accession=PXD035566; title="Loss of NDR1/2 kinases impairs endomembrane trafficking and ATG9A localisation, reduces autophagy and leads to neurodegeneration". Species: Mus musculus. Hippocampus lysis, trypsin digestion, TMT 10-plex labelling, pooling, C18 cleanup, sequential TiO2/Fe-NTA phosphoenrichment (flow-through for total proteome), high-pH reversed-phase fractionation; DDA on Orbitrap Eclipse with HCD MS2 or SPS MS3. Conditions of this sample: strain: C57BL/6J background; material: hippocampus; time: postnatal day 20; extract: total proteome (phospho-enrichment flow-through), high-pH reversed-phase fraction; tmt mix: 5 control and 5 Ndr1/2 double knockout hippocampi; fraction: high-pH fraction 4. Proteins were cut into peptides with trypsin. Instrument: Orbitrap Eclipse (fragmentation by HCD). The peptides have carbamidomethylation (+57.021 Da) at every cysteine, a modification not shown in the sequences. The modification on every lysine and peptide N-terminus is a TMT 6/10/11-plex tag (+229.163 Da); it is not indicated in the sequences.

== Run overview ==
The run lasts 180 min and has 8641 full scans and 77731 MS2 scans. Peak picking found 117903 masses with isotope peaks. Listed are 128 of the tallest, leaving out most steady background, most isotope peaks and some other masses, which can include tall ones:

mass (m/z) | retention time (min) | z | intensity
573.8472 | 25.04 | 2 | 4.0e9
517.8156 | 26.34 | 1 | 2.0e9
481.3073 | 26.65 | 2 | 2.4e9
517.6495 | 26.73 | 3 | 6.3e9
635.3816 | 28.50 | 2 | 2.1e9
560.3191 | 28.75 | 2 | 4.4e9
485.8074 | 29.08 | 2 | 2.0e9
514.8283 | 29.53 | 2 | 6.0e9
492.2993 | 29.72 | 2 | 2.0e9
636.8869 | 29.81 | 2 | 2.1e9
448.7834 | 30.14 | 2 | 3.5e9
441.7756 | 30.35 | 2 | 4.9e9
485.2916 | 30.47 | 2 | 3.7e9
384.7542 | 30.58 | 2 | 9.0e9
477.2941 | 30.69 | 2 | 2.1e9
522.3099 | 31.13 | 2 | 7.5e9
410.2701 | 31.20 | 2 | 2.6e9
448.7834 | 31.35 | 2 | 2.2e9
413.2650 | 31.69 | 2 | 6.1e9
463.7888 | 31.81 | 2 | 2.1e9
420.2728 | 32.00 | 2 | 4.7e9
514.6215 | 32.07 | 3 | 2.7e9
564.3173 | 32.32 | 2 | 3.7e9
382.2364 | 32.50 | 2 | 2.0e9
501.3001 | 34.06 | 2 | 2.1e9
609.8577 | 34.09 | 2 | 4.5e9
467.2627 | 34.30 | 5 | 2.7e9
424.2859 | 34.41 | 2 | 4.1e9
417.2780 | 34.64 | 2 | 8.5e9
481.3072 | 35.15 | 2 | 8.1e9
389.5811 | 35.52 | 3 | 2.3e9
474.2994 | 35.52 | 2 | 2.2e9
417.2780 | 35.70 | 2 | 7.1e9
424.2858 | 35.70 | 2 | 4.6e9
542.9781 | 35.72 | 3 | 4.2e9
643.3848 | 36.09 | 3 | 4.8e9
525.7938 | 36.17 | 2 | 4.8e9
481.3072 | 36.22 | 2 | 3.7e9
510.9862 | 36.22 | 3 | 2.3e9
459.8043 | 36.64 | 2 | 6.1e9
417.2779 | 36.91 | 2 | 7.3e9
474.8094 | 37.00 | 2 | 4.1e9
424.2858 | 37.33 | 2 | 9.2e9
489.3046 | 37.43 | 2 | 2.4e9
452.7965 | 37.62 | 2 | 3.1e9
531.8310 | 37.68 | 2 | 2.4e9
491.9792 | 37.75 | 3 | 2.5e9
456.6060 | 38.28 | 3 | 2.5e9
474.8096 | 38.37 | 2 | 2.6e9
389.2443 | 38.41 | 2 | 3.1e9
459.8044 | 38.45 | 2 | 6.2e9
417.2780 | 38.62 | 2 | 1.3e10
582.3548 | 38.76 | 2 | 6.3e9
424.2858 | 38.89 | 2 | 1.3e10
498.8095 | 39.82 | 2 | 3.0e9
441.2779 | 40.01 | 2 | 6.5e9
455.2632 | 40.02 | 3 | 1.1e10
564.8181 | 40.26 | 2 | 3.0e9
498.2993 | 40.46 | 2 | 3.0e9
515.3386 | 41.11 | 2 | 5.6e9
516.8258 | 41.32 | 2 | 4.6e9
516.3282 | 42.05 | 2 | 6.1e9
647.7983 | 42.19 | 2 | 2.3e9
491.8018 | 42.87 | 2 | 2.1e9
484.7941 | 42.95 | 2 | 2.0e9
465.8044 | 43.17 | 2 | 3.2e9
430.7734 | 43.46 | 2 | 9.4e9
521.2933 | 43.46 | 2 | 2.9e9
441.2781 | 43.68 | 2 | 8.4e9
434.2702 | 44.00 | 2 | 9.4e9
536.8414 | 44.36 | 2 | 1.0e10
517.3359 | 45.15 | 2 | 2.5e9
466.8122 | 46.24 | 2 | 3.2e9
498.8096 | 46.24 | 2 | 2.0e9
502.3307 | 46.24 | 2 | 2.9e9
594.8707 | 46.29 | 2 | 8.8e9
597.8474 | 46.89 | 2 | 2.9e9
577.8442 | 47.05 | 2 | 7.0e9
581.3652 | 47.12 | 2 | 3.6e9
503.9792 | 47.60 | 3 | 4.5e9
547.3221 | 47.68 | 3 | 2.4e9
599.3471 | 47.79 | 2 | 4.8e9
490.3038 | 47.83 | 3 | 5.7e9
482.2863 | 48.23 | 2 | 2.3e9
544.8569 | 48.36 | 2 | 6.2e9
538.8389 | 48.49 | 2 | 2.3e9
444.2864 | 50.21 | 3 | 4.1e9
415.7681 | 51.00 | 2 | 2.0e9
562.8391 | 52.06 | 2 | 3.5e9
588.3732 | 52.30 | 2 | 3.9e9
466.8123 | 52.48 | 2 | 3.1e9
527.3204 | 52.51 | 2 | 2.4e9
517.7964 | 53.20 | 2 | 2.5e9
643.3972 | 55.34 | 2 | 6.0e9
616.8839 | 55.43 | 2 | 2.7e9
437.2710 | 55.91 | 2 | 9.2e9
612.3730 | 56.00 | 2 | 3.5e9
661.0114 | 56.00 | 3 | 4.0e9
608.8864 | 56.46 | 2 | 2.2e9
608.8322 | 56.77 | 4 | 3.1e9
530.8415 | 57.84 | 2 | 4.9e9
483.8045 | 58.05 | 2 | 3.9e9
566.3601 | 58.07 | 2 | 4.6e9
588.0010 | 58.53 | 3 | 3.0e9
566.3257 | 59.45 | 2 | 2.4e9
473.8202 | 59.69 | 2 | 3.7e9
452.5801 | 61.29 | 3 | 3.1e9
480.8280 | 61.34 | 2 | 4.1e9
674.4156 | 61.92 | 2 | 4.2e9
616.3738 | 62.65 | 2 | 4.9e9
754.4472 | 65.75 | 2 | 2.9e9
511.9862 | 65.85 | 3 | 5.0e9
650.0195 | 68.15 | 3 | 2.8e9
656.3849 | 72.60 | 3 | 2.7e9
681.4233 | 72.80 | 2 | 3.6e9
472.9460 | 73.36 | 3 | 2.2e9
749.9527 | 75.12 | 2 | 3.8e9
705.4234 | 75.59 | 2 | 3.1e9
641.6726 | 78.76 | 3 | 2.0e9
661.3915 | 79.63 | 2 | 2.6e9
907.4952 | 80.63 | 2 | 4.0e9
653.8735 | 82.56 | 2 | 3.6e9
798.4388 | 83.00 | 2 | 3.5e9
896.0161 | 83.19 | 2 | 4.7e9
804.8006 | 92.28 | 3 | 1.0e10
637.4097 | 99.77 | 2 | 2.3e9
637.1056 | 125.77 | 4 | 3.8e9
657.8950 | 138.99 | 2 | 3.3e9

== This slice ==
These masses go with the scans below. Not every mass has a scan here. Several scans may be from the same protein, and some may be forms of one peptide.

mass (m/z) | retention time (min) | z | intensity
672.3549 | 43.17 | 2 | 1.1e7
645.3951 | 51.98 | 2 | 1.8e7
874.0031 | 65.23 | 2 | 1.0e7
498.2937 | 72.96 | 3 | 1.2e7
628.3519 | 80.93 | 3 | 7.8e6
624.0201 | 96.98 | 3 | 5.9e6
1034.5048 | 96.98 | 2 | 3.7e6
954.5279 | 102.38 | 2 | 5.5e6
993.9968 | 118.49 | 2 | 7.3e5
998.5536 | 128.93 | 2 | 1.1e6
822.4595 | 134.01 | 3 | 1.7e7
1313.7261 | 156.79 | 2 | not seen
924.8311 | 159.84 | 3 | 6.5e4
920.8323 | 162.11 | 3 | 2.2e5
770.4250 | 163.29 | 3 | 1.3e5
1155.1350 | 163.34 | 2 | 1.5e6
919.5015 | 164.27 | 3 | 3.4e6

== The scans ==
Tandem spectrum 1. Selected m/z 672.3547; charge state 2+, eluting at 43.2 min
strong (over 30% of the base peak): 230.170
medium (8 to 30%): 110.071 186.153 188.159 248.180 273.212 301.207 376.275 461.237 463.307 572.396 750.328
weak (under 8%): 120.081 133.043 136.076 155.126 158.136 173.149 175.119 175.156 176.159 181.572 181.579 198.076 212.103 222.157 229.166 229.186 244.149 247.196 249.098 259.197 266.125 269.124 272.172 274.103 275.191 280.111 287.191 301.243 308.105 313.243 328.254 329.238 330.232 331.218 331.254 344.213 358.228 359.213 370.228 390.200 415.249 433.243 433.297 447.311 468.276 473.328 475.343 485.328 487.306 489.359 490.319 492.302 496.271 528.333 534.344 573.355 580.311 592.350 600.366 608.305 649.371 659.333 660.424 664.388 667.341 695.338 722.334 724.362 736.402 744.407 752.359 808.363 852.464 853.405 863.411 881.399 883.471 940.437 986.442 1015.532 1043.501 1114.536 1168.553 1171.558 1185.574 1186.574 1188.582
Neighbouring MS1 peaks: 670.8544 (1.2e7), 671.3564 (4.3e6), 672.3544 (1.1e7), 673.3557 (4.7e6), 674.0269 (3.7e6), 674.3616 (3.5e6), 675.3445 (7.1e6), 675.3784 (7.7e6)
Fragment annotation: immonium F (120.081), immonium C(cam) (133.043), tag ion (230.170), a1+ (273.212), SGE internal (274.103), b1+ (301.207), y1+ (376.275), a2+ (433.243), b2+ (461.237), y2+ (463.307), a3+ (580.311), y3+ (592.350), b3+ (608.305), y4+ (649.371), a4+ (667.341), b4+ (695.338), a5+ (724.362), y5+ (736.402), b5+ (752.359), a6+ (853.405), b6+ (881.399), y6+ (883.471), y7+ (1043.501)
Candidates:
* ACFSGESK - near certain, 99%
Source protein: Intermembrane lipid transfer protein VPS13A (Vps13a, Q5H8C4)

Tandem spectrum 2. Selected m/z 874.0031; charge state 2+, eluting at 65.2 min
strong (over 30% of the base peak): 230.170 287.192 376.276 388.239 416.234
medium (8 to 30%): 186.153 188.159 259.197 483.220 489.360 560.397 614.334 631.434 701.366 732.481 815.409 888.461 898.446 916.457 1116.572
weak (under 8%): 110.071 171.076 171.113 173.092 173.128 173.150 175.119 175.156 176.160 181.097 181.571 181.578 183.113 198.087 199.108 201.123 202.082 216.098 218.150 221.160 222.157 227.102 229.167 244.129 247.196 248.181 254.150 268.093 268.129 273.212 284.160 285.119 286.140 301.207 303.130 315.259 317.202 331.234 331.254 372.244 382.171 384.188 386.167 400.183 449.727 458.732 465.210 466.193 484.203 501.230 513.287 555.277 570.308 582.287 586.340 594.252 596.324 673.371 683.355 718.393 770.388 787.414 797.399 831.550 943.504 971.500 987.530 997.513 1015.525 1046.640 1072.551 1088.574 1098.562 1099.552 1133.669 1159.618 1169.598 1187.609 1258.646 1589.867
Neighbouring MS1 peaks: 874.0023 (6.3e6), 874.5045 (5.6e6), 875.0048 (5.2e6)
Fragment annotation: PT-CO internal (171.113), TA internal (173.092), TV-CO internal (173.128), PT-H2O internal (181.097), TV-H2O internal (183.113), NT-H2O internal (198.087), PT internal (199.108), TV internal (201.123), SN internal (202.082), NT internal (216.098), EP internal (227.102), tag ion (230.170), TAA internal (244.129), a1+ (259.197), PTS-H2O internal (268.129), TSN-H2O internal (285.119), PTS internal (286.140), b1+ (287.192), TSN internal (303.130), y1+ (376.276), a2+ (388.239), PTSN internal (400.183), b2+ (416.234), y2+ (489.360), PTSNT internal (501.230), b3+ (513.287), y3+ (560.397), a4+ (586.340), b4-H2O+ (596.324), b4+ (614.334), y4+ (631.434), a5+ (673.371), b5-H2O+ (683.355), b5+ (701.366), y5+ (732.481), a6+ (787.414), b6-H2O+ (797.399), b6+ (815.409), y6+ (831.550), a7+ (888.461), b7-H2O+ (898.446), b7+ (916.457), a8+ (987.530), b8-H2O+ (997.513), b8+ (1015.525), y8+ (1046.640), a9+ (1088.574), b9-H2O+ (1098.562), b9-NH3+ (1099.552), b9+ (1116.572), y9+ (1133.669), a10+ (1159.618), b10-H2O+ (1169.598), b10+ (1187.609), b11+ (1258.646)
Candidates:
* GEPTSNTVTAAIK - near certain, 99%
Source protein: Intermembrane lipid transfer protein VPS13A (Vps13a, Q5H8C4)

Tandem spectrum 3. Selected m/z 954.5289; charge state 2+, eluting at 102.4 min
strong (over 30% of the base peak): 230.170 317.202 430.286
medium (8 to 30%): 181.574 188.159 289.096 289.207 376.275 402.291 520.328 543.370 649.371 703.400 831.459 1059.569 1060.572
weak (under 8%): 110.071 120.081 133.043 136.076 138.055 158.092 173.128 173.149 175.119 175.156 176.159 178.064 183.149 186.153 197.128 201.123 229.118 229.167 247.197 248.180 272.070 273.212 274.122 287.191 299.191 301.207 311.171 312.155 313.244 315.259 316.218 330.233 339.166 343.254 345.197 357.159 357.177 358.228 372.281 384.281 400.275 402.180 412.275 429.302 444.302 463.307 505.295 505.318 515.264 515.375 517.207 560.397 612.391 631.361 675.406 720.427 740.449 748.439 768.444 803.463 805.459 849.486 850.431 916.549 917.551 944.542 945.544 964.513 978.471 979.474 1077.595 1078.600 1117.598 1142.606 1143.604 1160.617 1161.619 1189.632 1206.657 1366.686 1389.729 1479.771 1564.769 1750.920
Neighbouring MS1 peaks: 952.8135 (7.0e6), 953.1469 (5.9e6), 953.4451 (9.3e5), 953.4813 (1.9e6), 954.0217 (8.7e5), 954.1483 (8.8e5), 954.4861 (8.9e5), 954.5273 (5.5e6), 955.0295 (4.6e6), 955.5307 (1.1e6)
Fragment annotation: immonium C(cam) (133.043), TV-CO internal (173.128), TV internal (201.123), ID internal (229.118), tag ion (230.170), IC internal (274.122), CQ internal (289.096), a1+ (289.207), b1+ (317.202), QID internal (357.177), y1+ (376.275), ICQ internal (402.180), a2+ (402.291), b2-H2O+ (412.275), b2+ (430.286), y2+ (463.307), IICQ internal (515.264), a3+ (515.375), CQID internal (517.207), y3+ (520.328), b3+ (543.370), y4-H2O+ (631.361), y4+ (649.371), a4+ (675.406), b4+ (703.400), y5+ (748.439), a5+ (803.463), b5+ (831.459), y6+ (849.486), a6+ (916.549), a6+ isotope (917.551), b6+ (944.542), b6+ isotope (945.544), y7+ (964.513), b7+ (1059.569), y8-NH3+ (1060.572), y8+ (1077.595), y8+ isotope (1078.600), b8-H2O+ (1142.606), b8-H2O+ isotope (1143.604), b8+ (1160.617), b8+ isotope (1161.619)
Candidates:
* SIICQIDTVEGSK - near certain, 99%
Source protein: Intermembrane lipid transfer protein VPS13A (Vps13a, Q5H8C4)

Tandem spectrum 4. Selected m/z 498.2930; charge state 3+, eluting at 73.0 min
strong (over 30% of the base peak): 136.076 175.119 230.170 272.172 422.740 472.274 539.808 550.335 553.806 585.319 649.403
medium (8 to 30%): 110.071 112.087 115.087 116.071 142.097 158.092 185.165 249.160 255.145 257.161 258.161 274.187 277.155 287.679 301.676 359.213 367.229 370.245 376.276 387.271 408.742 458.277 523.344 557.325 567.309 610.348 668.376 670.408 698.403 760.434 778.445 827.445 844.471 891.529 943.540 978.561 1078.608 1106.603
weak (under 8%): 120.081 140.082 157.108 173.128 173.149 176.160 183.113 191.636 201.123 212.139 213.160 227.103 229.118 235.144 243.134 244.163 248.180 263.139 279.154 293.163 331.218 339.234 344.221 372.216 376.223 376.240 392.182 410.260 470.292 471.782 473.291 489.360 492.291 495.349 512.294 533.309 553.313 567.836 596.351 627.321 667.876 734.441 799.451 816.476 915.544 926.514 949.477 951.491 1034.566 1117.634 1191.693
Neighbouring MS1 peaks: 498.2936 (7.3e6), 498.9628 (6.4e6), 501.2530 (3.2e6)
Fragment annotation: immonium R-NH3 (112.087), immonium Y (136.076), y1-H2O+ (157.108), y1-NH3+ (158.092), SL-CO internal (173.128), y1+ (175.119), SL-H2O internal (183.113), LV-CO internal (185.165), SL internal (201.123), LV internal (213.160), EV internal (229.118), tag ion (230.170), VY-CO internal (235.144), LE internal (243.134), YL-CO internal (249.160), y2-NH3+ (257.161), b2++ (258.161), VY internal (263.139), y2+ (274.187), YL internal (277.155), b3-NH3++ (293.163), b3++ (301.676), a1+ (331.218), b1+ (359.213), y3-NH3+ (370.245), VYL internal (376.223), y3+ (387.271), EVY internal (392.182), b5++ (422.740), b6++ (472.274), parent-H2O+++ (492.291), y4-NH3+ (533.309), y4+ (550.335), b7++ (553.806), y9++ (567.836), b3-NH3+ (585.319), b8++ (610.348), y5+ (649.403), b4-NH3+ (698.403), y6-H2O+ (760.434), y6+ (778.445), a5+ (816.476), b5-NH3+ (827.445), b5+ (844.471), y7+ (891.529), a6+ (915.544), b6-NH3+ (926.514), b6+ (943.540), y8+ (978.561), a7+ (1078.608), b7+ (1106.603), y9-NH3+ (1117.634)
Candidates:
* ERSLEVYLVR - near certain, 99%
Source protein: Ubiquitin carboxyl-terminal hydrolase 15 (Usp15, Q8R5H1)

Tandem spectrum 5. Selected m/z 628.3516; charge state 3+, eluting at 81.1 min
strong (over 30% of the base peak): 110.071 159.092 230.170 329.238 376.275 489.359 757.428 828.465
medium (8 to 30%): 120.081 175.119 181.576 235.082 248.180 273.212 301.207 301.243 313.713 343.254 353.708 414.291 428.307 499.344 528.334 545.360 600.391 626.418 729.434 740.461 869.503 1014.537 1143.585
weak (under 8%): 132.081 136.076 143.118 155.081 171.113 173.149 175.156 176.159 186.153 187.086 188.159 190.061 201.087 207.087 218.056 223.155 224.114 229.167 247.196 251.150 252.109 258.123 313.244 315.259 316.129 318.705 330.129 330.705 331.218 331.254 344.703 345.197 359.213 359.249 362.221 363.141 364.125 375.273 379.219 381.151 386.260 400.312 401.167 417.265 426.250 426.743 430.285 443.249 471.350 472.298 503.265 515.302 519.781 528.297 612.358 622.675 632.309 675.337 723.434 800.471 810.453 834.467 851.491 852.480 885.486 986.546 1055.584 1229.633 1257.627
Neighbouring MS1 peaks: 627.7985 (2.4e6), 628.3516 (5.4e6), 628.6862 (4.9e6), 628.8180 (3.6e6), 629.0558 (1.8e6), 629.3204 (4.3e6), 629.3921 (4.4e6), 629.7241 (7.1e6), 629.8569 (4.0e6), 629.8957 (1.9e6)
Fragment annotation: immonium H (110.071), VA-CO internal (143.118), immonium W (159.092), VA internal (171.113), AE internal (201.087), HL-CO internal (223.155), NH-CO internal (224.114), tag ion (230.170), HL internal (251.150), NH internal (252.109), AW internal (258.123), a1+ (301.243), y3++ (313.713), WE internal (316.129), b1+ (329.238), AEE internal (330.129), y1-NH3+ (359.249), y4-NH3++ (362.221), ENH-H2O internal (363.141), y1+ (376.275), ENH internal (381.151), a2+ (400.312), AEEA internal (401.167), y5-H2O++ (426.250), y5-NH3++ (426.743), b2+ (428.307), a3+ (471.350), y2+ (489.359), b3+ (499.344), y6-NH3++ (519.781), y6++ (528.297), parent-NH3+++ (622.675), y3+ (626.418), y4-NH3+ (723.434), a5+ (729.434), y4+ (740.461), b5+ (757.428), a6+ (800.471), b6-H2O+ (810.453), b6+ (828.465), y5-H2O+ (851.491), y5-NH3+ (852.480), y5+ (869.503), a7+ (986.546), b7+ (1014.537), y6+ (1055.584), b8+ (1143.585), a9+ (1229.633), b9+ (1257.627)
Candidates:
* VVAEEAWENHLK - near certain, 99%
Source protein: Ubiquitin carboxyl-terminal hydrolase 15 (Usp15, Q8R5H1)

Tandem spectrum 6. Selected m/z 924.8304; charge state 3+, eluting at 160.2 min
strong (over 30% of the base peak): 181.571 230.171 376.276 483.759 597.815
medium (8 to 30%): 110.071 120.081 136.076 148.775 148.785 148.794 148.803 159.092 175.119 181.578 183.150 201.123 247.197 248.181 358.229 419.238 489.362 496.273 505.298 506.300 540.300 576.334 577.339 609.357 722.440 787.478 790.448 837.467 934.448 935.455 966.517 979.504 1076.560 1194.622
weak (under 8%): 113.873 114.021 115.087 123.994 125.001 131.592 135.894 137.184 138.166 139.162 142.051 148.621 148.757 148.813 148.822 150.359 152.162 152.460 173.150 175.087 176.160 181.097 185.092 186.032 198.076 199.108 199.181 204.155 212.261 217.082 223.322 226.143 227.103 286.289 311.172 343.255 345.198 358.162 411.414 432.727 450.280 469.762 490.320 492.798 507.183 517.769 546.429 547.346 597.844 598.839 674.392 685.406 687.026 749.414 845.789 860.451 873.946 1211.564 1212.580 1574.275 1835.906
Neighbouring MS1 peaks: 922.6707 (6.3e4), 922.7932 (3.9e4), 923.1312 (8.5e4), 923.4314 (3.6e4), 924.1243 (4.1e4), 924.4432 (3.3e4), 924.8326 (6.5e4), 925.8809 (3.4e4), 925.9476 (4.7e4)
Fragment annotation: immonium H (110.071), immonium Y (136.076), immonium W (159.092), tag ion (230.171), IDE internal (358.162), y1+ (376.276), b5++ (419.238), b6++ (483.759), y2+ (490.320), b2+ (496.273), b7++ (540.300), b8++ (597.815), b3+ (609.357), b4+ (722.440), y4+ (749.414), b5+ (837.467), y5-H2O+ (860.451), b6+ (966.517), y6+ (979.504), y7+ (1076.560), b8+ (1194.622)
Candidates:
* EHLIDELDYILLPTEGW(+15.99)NK - likely, 75%
Source protein: Ubiquitin carboxyl-terminal hydrolase 15 (Usp15, Q8R5H1), if the peptide is right

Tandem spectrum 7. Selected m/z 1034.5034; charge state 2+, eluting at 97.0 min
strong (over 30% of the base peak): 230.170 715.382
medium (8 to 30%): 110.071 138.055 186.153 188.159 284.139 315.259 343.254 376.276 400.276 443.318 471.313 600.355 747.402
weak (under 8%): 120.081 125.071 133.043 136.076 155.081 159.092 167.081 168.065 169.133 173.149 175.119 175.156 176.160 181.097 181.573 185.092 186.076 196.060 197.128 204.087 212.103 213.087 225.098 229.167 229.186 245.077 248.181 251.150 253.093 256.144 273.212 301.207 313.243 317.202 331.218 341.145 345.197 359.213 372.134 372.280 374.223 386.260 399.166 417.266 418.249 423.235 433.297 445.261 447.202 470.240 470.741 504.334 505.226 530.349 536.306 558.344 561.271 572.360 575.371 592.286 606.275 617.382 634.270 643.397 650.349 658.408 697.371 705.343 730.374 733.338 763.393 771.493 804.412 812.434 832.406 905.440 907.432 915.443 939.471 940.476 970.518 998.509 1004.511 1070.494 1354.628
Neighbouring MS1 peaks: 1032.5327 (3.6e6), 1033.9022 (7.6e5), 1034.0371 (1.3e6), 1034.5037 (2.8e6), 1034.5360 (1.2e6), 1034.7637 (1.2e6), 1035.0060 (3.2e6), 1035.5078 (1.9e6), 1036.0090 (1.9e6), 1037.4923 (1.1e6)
Fragment annotation: immonium C(cam) (133.043), immonium Y (136.076), immonium W (159.092), tag ion (230.170), a1+ (315.259), b1+ (343.254), CPN internal (372.134), a2+ (372.280), y1+ (376.276), DPW internal (399.166), b2+ (400.276), a3+ (443.318), PWY internal (447.202), b3+ (471.313), y2+ (536.306), a4+ (572.360), b4+ (600.355), y3+ (650.349), b5-H2O+ (697.371), b5+ (715.382), y4-NH3+ (730.374), y4+ (747.402), b6+ (812.434), y5+ (907.432), a7+ (970.518), b7+ (998.509), y6+ (1070.494)
Candidates:
* LGAEDPWYCPNCK - near certain, 99%
Source protein: Ubiquitin carboxyl-terminal hydrolase 15 (Usp15, Q8R5H1)

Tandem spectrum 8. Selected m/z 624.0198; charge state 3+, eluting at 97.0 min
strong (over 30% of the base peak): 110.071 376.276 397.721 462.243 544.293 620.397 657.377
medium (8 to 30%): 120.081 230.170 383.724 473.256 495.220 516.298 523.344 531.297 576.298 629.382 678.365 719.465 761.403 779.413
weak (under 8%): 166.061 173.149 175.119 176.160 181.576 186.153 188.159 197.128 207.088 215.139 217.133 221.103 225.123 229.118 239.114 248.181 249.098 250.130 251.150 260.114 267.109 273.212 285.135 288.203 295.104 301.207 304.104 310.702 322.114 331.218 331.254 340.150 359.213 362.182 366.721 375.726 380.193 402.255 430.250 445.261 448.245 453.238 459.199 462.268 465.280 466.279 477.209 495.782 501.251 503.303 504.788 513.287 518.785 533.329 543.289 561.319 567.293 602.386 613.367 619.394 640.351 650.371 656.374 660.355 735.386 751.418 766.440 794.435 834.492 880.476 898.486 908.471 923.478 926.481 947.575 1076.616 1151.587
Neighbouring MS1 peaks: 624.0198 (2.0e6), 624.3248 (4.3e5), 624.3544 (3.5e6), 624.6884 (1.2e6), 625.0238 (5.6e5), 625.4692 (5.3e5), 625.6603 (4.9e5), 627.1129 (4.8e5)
Fragment annotation: immonium H (110.071), immonium F (120.081), VP internal (197.128), LD internal (229.118), tag ion (230.170), HE-CO internal (239.114), HE-H2O internal (249.098), LH internal (251.150), HE internal (267.109), y3++ (310.702), a1+ (331.218), b1+ (359.213), LHE-H2O internal (362.182), y1+ (376.276), LHE internal (380.193), b5++ (397.721), a2+ (445.261), b6-H2O++ (453.238), b6++ (462.243), b2+ (473.256), HELD internal (495.220), a3+ (516.298), b7++ (518.785), y2+ (523.344), b3+ (544.293), b8-H2O++ (567.293), b8++ (576.298), y3-H2O+ (602.386), y3+ (620.397), a4+ (629.382), b4-NH3+ (640.351), b4+ (657.377), y4+ (719.465), a5+ (766.440), b5+ (794.435), y5+ (834.492), b6+ (923.478), y6+ (947.575), y7+ (1076.616), b8+ (1151.587)
Candidates:
* ENALHELDVPFK - near certain, 99%
Source protein: Intermembrane lipid transfer protein VPS13A (Vps13a, Q5H8C4)

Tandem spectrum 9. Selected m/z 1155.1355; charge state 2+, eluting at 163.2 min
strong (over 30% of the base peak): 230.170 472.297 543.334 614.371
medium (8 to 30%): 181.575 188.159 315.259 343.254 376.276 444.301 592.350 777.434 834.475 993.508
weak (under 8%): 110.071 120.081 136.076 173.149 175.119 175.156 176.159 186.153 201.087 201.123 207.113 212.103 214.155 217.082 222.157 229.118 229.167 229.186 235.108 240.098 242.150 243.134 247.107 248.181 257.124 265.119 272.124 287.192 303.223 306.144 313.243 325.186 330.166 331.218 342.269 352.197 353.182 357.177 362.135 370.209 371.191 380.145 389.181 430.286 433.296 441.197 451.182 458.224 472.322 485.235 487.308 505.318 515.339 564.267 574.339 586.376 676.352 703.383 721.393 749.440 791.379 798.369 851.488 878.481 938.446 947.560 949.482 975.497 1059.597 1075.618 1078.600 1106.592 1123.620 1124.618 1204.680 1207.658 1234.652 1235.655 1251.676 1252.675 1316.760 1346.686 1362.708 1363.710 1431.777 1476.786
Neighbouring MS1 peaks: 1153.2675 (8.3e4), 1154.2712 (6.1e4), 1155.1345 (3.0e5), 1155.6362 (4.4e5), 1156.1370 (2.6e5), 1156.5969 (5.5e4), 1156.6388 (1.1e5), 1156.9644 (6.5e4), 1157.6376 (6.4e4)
Fragment annotation: immonium Y (136.076), EA internal (201.087), DL-CO internal (201.123), AY-CO internal (207.113), LQ-CO internal (214.155), TD internal (217.082), DL internal (229.118), tag ion (230.170), AY internal (235.108), LQ internal (242.150), LE internal (243.134), YT-H2O internal (247.107), QQ internal (257.124), YT internal (265.119), EAA internal (272.124), AAY internal (306.144), a1+ (315.259), TDL internal (330.166), b1+ (343.254), DLQ internal (357.177), YTD-H2O internal (362.135), LQQ internal (370.209), y1+ (376.276), YTD internal (380.145), a2+ (444.301), AYTD internal (451.182), TDLQ internal (458.224), b2+ (472.297), DLQQ internal (485.235), y2-H2O+ (487.308), y2+ (505.318), a3+ (515.339), b3+ (543.334), y3-H2O+ (574.339), a4+ (586.376), y3+ (592.350), b4+ (614.371), y4-H2O+ (703.383), y4+ (721.393), a5+ (749.440), b5+ (777.434), y5+ (834.475), b6+ (878.481), y6+ (947.560), b7-H2O+ (975.497), b7+ (993.508), y7+ (1075.618), a8+ (1078.600), b8+ (1106.592), b9+ (1234.652), b9+ isotope (1235.655), y9+ (1316.760), b10+ (1362.708), b10+ isotope (1363.710), y10+ (1431.777)
Candidates:
* LEAAYTDLQQILESEK - near certain, 99%
Source protein: Tubulin-specific chaperone A (Tbca, P48428)

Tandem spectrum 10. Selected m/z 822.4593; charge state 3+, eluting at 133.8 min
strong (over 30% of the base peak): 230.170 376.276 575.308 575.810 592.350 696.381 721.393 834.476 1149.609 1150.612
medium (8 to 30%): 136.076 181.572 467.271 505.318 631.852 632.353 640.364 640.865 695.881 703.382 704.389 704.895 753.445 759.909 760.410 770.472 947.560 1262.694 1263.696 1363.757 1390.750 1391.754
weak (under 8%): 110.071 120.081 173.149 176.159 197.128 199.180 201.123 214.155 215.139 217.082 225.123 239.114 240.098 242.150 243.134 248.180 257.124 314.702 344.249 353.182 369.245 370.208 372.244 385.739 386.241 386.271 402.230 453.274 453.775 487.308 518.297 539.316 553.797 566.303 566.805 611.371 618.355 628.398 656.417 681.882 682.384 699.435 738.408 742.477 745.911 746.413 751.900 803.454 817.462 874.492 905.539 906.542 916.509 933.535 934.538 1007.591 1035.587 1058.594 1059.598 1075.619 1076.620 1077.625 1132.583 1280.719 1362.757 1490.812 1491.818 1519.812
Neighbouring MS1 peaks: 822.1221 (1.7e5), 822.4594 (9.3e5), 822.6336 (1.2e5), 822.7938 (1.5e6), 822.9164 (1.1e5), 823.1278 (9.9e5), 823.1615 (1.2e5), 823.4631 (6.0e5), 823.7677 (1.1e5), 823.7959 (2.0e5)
Relative to scan 9, this peptide measures about 156.10 Da heavier. The peaks in common include scan 9's y1+, y2+, y3+, y4+, y5+, y6+ and y7+. Shifted by that mass: scan 9's b2+ to 628.398 (b3+ here), b3+ to 699.435 (b4+ here), b4+ to 770.472 (b5+ here), b5+ to 933.535 (b6+ here), b7+ to 1149.609 (b8+ here).
Fragment annotation: immonium Y (136.076), LQ-CO internal (214.155), LE-CO internal (215.139), TD internal (217.082), LE-H2O internal (225.123), tag ion (230.170), LQ internal (242.150), LE internal (243.134), QQ internal (257.124), b3++ (314.702), LQQ internal (370.208), y1+ (376.276), b5++ (385.739), b1+ (386.271), b6++ (467.271), y2-H2O+ (487.308), y2+ (505.318), b8-H2O++ (566.303), b8++ (575.308), b8++ isotope (575.810), y3+ (592.350), b3-NH3+ (611.371), b3+ (628.398), b9++ (631.852), b9++ isotope (632.353), b10++ (695.881), b4+ (699.435), y4-H2O+ (703.382), y4+ (721.393), a5+ (742.477), b5-NH3+ (753.445), b11++ (759.909), b5+ (770.472), y5+ (834.476), a6+ (905.539), a6+ isotope (906.542), b6-NH3+ (916.509), b6+ (933.535), b6+ isotope (934.538), y6+ (947.560), y7-NH3+ (1058.594), y7-NH3+ isotope (1059.598), y7+ (1075.619), y7+ isotope (1076.620), y7+ 2nd isotope (1077.625), b8-NH3+ (1132.583), b8+ (1149.609), b8+ isotope (1150.612), b9+ (1262.694), a10+ (1362.757), b10+ (1390.750)
Candidates:
* RLEAAYTDLQQILESEK - near certain, 99%
Source protein: Tubulin-specific chaperone A (Tbca, P48428)

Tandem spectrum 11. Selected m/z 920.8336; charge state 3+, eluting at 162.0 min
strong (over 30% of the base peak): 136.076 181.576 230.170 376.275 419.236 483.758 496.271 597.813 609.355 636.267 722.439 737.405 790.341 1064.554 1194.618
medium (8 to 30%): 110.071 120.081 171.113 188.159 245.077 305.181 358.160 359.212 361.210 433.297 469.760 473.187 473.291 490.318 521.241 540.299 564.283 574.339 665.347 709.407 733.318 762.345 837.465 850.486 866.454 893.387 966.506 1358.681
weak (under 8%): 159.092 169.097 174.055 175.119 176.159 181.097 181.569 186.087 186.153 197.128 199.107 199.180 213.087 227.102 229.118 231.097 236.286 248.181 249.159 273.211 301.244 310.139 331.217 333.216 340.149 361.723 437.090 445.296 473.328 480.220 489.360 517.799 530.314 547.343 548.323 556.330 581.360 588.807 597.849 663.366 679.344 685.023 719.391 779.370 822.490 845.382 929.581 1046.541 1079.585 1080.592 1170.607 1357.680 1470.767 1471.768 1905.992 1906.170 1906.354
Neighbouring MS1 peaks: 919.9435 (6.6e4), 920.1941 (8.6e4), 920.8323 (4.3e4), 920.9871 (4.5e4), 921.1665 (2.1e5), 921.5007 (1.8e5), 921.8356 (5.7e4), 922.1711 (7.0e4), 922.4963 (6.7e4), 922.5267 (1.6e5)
Fragment annotation: immonium H (110.071), immonium Y (136.076), immonium W (159.092), PT-CO internal (171.113), PT-H2O internal (181.097), PT internal (199.107), TE-H2O internal (213.087), ID internal (229.118), tag ion (230.170), TE internal (231.097), DE internal (245.077), b3++ (305.181), a1+ (331.217), IDE-H2O internal (340.149), IDE internal (358.160), b1+ (359.212), b4++ (361.723), y1+ (376.275), b5++ (419.236), DELD internal (473.187), y2-NH3+ (473.291), b6++ (483.758), y2+ (490.318), b2+ (496.271), b7++ (540.299), a3+ (581.360), b8-H2O++ (588.807), b8++ (597.813), b3+ (609.355), y3-NH3+ (663.366), b9++ (679.344), b4+ (722.439), b5+ (837.465), y5+ (866.454), b6+ (966.506), y7-H2O+ (1046.541), y7+ (1064.554), b7+ (1079.585), b7+ isotope (1080.592), b8+ (1194.618), b9+ (1357.680), b10+ (1470.767), b10+ isotope (1471.768)
Candidates:
* EHLIDELDYILLPTEGW(+3.99)NK - very likely, 90%
Source protein: Ubiquitin carboxyl-terminal hydrolase 15 (Usp15, Q8R5H1)

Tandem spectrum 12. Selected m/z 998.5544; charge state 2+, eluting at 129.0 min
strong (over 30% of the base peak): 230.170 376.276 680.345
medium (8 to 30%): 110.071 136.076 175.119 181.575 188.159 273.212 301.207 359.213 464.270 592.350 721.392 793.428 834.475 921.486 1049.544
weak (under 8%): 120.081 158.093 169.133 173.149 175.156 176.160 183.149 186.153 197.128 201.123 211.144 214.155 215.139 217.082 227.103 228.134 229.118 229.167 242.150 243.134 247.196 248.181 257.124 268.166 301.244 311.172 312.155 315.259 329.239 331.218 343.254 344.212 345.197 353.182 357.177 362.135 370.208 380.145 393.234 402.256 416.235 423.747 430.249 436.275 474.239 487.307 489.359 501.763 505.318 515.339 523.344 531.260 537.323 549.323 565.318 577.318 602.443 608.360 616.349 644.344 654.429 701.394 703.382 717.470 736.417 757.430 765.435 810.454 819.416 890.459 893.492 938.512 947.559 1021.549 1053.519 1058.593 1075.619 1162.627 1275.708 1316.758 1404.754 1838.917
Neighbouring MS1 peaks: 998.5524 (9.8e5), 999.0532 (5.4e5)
Relative to scan 9, the neutral mass is about 313.16 Da lighter. Recurring here: scan 9's y1+, y2+, y3+, y4+, y5+, y6+, y7+ and y9+. Moved by the same mass: that scan's b4+ to 301.207 (b1+ here), b5+ to 464.270 (b2+ here), b6+ to 565.318 (b3+ here), b7+ to 680.345 (b4+ here), b8+ to 793.428 (b5+ here).
Fragment annotation: immonium Y (136.076), DL-CO internal (201.123), LQ-CO internal (214.155), LE-CO internal (215.139), TD internal (217.082), DL internal (229.118), tag ion (230.170), LQ internal (242.150), LE internal (243.134), QQ internal (257.124), a1+ (273.212), b1+ (301.207), DLQ internal (357.177), YTD-H2O internal (362.135), LQQ internal (370.208), y1+ (376.276), YTD internal (380.145), a2+ (436.275), b2+ (464.270), y2-H2O+ (487.307), y2+ (505.318), a3+ (537.323), b3+ (565.318), y3+ (592.350), b4+ (680.345), y4-H2O+ (703.382), y4+ (721.392), a5+ (765.435), b5+ (793.428), y5+ (834.475), a6+ (893.492), b6+ (921.486), y6+ (947.559), a7+ (1021.549), b7+ (1049.544), y7-NH3+ (1058.593), y7+ (1075.619), b8+ (1162.627), b9+ (1275.708), y9+ (1316.758), b10+ (1404.754)
Candidates:
* AYTDLQQILESEK - near certain, 99%
Source protein: Tubulin-specific chaperone A (Tbca, P48428)

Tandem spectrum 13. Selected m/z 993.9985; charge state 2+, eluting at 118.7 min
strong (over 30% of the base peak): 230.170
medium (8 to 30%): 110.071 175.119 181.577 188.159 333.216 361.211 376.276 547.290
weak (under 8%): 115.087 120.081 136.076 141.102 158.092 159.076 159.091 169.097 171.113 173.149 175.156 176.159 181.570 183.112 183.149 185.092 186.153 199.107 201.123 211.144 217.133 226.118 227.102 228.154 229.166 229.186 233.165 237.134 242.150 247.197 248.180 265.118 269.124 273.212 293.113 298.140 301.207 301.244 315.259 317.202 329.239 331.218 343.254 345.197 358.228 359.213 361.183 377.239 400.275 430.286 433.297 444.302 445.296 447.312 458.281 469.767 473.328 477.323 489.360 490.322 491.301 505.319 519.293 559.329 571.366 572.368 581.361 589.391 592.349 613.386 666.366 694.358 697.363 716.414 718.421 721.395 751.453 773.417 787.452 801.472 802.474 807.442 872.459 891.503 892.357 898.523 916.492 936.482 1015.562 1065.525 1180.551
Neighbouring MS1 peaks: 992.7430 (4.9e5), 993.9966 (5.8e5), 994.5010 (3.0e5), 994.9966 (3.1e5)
Fragment annotation: immonium F (120.081), immonium W (159.091), tag ion (230.170), a1+ (333.216), b1+ (361.211), y1+ (376.276), y2+ (505.319), a2+ (519.293), b2+ (547.290), y3+ (592.349), a3+ (666.366), b3+ (694.358), y4+ (721.395), b4+ (807.442), b5+ (936.482), b6+ (1065.525), y8+ (1180.551)
Candidates:
* MWFLEESNESEK - near certain, 99%
Source protein: Intermembrane lipid transfer protein VPS13A (Vps13a, Q5H8C4)

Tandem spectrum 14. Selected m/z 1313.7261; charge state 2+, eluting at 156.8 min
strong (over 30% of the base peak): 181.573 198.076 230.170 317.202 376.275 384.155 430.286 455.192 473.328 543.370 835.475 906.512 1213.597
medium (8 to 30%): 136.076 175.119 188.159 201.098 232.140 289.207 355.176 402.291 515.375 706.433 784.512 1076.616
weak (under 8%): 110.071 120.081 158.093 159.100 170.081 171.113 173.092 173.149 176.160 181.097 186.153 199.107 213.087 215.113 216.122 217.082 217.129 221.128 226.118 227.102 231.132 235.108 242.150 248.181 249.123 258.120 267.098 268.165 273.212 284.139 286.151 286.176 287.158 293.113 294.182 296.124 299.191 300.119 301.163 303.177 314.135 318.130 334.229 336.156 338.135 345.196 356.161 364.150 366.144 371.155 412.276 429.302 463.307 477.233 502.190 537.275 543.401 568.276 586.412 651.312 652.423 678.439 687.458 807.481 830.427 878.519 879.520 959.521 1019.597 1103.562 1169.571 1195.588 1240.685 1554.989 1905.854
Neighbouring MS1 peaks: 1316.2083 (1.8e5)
Fragment annotation: immonium Y (136.076), IG internal (171.113), TA internal (173.092), PT-H2O internal (181.097), PT internal (199.107), DP internal (213.087), SE internal (217.082), tag ion (230.170), AIG internal (242.150), a1+ (289.207), YE internal (293.113), DPT-H2O internal (296.124), SET-H2O internal (300.119), DPT internal (314.135), b1+ (317.202), SET internal (318.130), YEA internal (364.150), y1+ (376.275), a2+ (402.291), b2-H2O+ (412.276), b2+ (430.286), y2+ (473.328), LYEA internal (477.233), a3+ (515.375), b3+ (543.370), y3+ (586.412), a4+ (678.439), y4+ (687.458), b4+ (706.433), y5+ (784.512), a5+ (807.481), b5+ (835.475), a6+ (878.519), a6+ isotope (879.520), b6+ (906.512), b7+ (1019.597), b8+ (1076.616)
Candidates:
* SLLYEAIGYSETAVDPTLPK isolated at M+1 - near certain, 99%
Source protein: Intermembrane lipid transfer protein VPS13A (Vps13a, Q5H8C4)

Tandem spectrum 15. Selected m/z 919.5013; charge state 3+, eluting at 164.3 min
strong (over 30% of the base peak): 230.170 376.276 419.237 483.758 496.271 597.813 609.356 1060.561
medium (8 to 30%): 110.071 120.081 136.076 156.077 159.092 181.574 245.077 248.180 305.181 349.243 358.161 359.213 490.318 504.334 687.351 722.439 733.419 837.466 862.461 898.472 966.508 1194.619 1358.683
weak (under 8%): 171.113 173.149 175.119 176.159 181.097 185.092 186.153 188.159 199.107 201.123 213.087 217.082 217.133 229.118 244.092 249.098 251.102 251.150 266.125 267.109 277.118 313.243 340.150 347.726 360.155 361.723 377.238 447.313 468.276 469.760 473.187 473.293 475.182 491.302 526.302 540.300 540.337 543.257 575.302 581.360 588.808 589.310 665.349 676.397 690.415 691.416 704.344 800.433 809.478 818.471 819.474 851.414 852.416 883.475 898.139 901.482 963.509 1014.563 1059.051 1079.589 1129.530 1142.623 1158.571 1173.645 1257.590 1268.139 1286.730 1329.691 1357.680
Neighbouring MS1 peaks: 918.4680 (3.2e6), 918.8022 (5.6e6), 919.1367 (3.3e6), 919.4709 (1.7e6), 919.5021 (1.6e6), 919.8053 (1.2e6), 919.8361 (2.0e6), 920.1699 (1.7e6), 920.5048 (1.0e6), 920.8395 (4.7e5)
Compared with scan 11, the neutral mass is about 4.00 Da lighter. The peaks in common include that scan's b6++, b7+, b7++, b8+, b8++, b9+, y1+ and y2+. Shifted by that mass: that scan's y5+ to 862.461, y7+ to 1060.561.
Fragment annotation: immonium H (110.071), immonium Y (136.076), immonium W (159.092), PT-CO internal (171.113), PT-H2O internal (181.097), PT internal (199.107), ID-CO internal (201.123), DE-CO internal (217.082), ID internal (229.118), tag ion (230.170), DE internal (245.077), HL internal (251.150), b3++ (305.181), IDE-H2O internal (340.150), IDE internal (358.161), b1+ (359.213), b4++ (361.723), y1+ (376.276), b5++ (419.237), a2+ (468.276), DELD internal (473.187), y2-NH3+ (473.293), b6++ (483.758), y2+ (490.318), b2+ (496.271), b7++ (540.300), a3+ (581.360), b8-H2O++ (588.808), b8-H2O++ isotope (589.310), b8++ (597.813), b3+ (609.356), y3+ (676.397), b4+ (722.439), y4+ (733.419), b5+ (837.466), y5+ (862.461), y6+ (963.509), b6+ (966.508), y7+ (1060.561), b7+ (1079.589), y8+ (1173.645), b8+ (1194.619), y9+ (1286.730), a9+ (1329.691), b9+ (1357.680), b9+ isotope (1358.683)
Candidates:
* EHLIDELDYILLPTEGWNK - near certain, 99%
Source protein: Ubiquitin carboxyl-terminal hydrolase 15 (Usp15, Q8R5H1)

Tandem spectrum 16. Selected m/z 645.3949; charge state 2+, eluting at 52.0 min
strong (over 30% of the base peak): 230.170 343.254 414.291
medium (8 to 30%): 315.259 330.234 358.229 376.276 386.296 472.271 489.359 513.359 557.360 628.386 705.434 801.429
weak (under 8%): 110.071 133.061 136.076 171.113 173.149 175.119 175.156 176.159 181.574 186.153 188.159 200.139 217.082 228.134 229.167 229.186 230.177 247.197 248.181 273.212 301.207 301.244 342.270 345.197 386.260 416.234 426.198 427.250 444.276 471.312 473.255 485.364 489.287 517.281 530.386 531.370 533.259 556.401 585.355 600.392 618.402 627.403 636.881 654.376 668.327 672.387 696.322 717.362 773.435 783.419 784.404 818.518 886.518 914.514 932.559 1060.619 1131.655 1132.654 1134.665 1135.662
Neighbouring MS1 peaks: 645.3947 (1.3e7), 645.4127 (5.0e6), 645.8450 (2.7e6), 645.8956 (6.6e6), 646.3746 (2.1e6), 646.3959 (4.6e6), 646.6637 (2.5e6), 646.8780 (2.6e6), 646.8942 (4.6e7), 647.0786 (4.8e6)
Fragment annotation: tag ion (230.170), a1+ (330.234), b1+ (358.229), y1+ (376.276), a2+ (444.276), b2+ (472.271), y2+ (489.359), a3+ (557.360), b3+ (585.355), y3-H2O+ (600.392), y3+ (618.402), parent-NH3++ (636.881), b4-H2O+ (654.376), b4+ (672.387), y4+ (705.434), a5+ (773.435), b5-H2O+ (783.419), b5-NH3+ (784.404), b5+ (801.429), y5+ (818.518), a6+ (886.518), b6+ (914.514), y6+ (932.559)
Candidates:
* QNISEIK - near certain, 99%
Source protein: Intermembrane lipid transfer protein VPS13A (Vps13a, Q5H8C4)

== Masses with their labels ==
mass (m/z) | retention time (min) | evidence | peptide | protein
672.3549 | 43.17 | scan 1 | ACFSGESK | Vps13a
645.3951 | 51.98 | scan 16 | QNISEIK | Vps13a
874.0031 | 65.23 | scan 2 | GEPTSNTVTAAIK | Vps13a
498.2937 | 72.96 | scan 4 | ERSLEVYLVR | Usp15
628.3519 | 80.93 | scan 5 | VVAEEAWENHLK | Usp15
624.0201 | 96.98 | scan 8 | ENALHELDVPFK | Vps13a
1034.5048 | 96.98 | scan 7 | LGAEDPWYCPNCK | Usp15
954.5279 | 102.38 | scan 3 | SIICQIDTVEGSK | Vps13a
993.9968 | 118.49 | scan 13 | MWFLEESNESEK | Vps13a
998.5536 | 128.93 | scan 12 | AYTDLQQILESEK | Tbca
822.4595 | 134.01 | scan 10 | RLEAAYTDLQQILESEK | Tbca
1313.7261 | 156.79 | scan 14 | SLLYEAIGYSETAVDPTLPK isolated at M+1 | Vps13a
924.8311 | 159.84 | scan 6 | EHLIDELDYILLPTEGW(+15.99)NK (uncertain) | Usp15, if the peptide is right
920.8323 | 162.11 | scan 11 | EHLIDELDYILLPTEGW(+3.99)NK | Usp15
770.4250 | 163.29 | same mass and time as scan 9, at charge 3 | LEAAYTDLQQILESEK | Tbca
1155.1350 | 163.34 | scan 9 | LEAAYTDLQQILESEK | Tbca
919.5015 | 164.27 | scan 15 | EHLIDELDYILLPTEGWNK | Usp15

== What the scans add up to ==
- Scans 1, 2, 3, 8, 13, 14 and 16: 7 peptides of Intermembrane lipid transfer protein VPS13A (Vps13a, Q5H8C4). These scans cover residues 45-56, 463-482, 1066-1072, 1582-1594, 1690-1701, 1742-1749 and 1969-1981 of its 3166 residues.
- Scans 4, 5, 7, 11 and 15: 4 peptides of Ubiquitin carboxyl-terminal hydrolase 15 (Usp15, Q8R5H1). These scans cover residues 81-99, 417-428, 473-482 and 801-813 of its 981 residues. Scan 6 may belong here too.
- Scans 9, 10 and 12: 3 peptides of Tubulin-specific chaperone A (Tbca, P48428). These scans cover residues 70-86 of its 108 residues.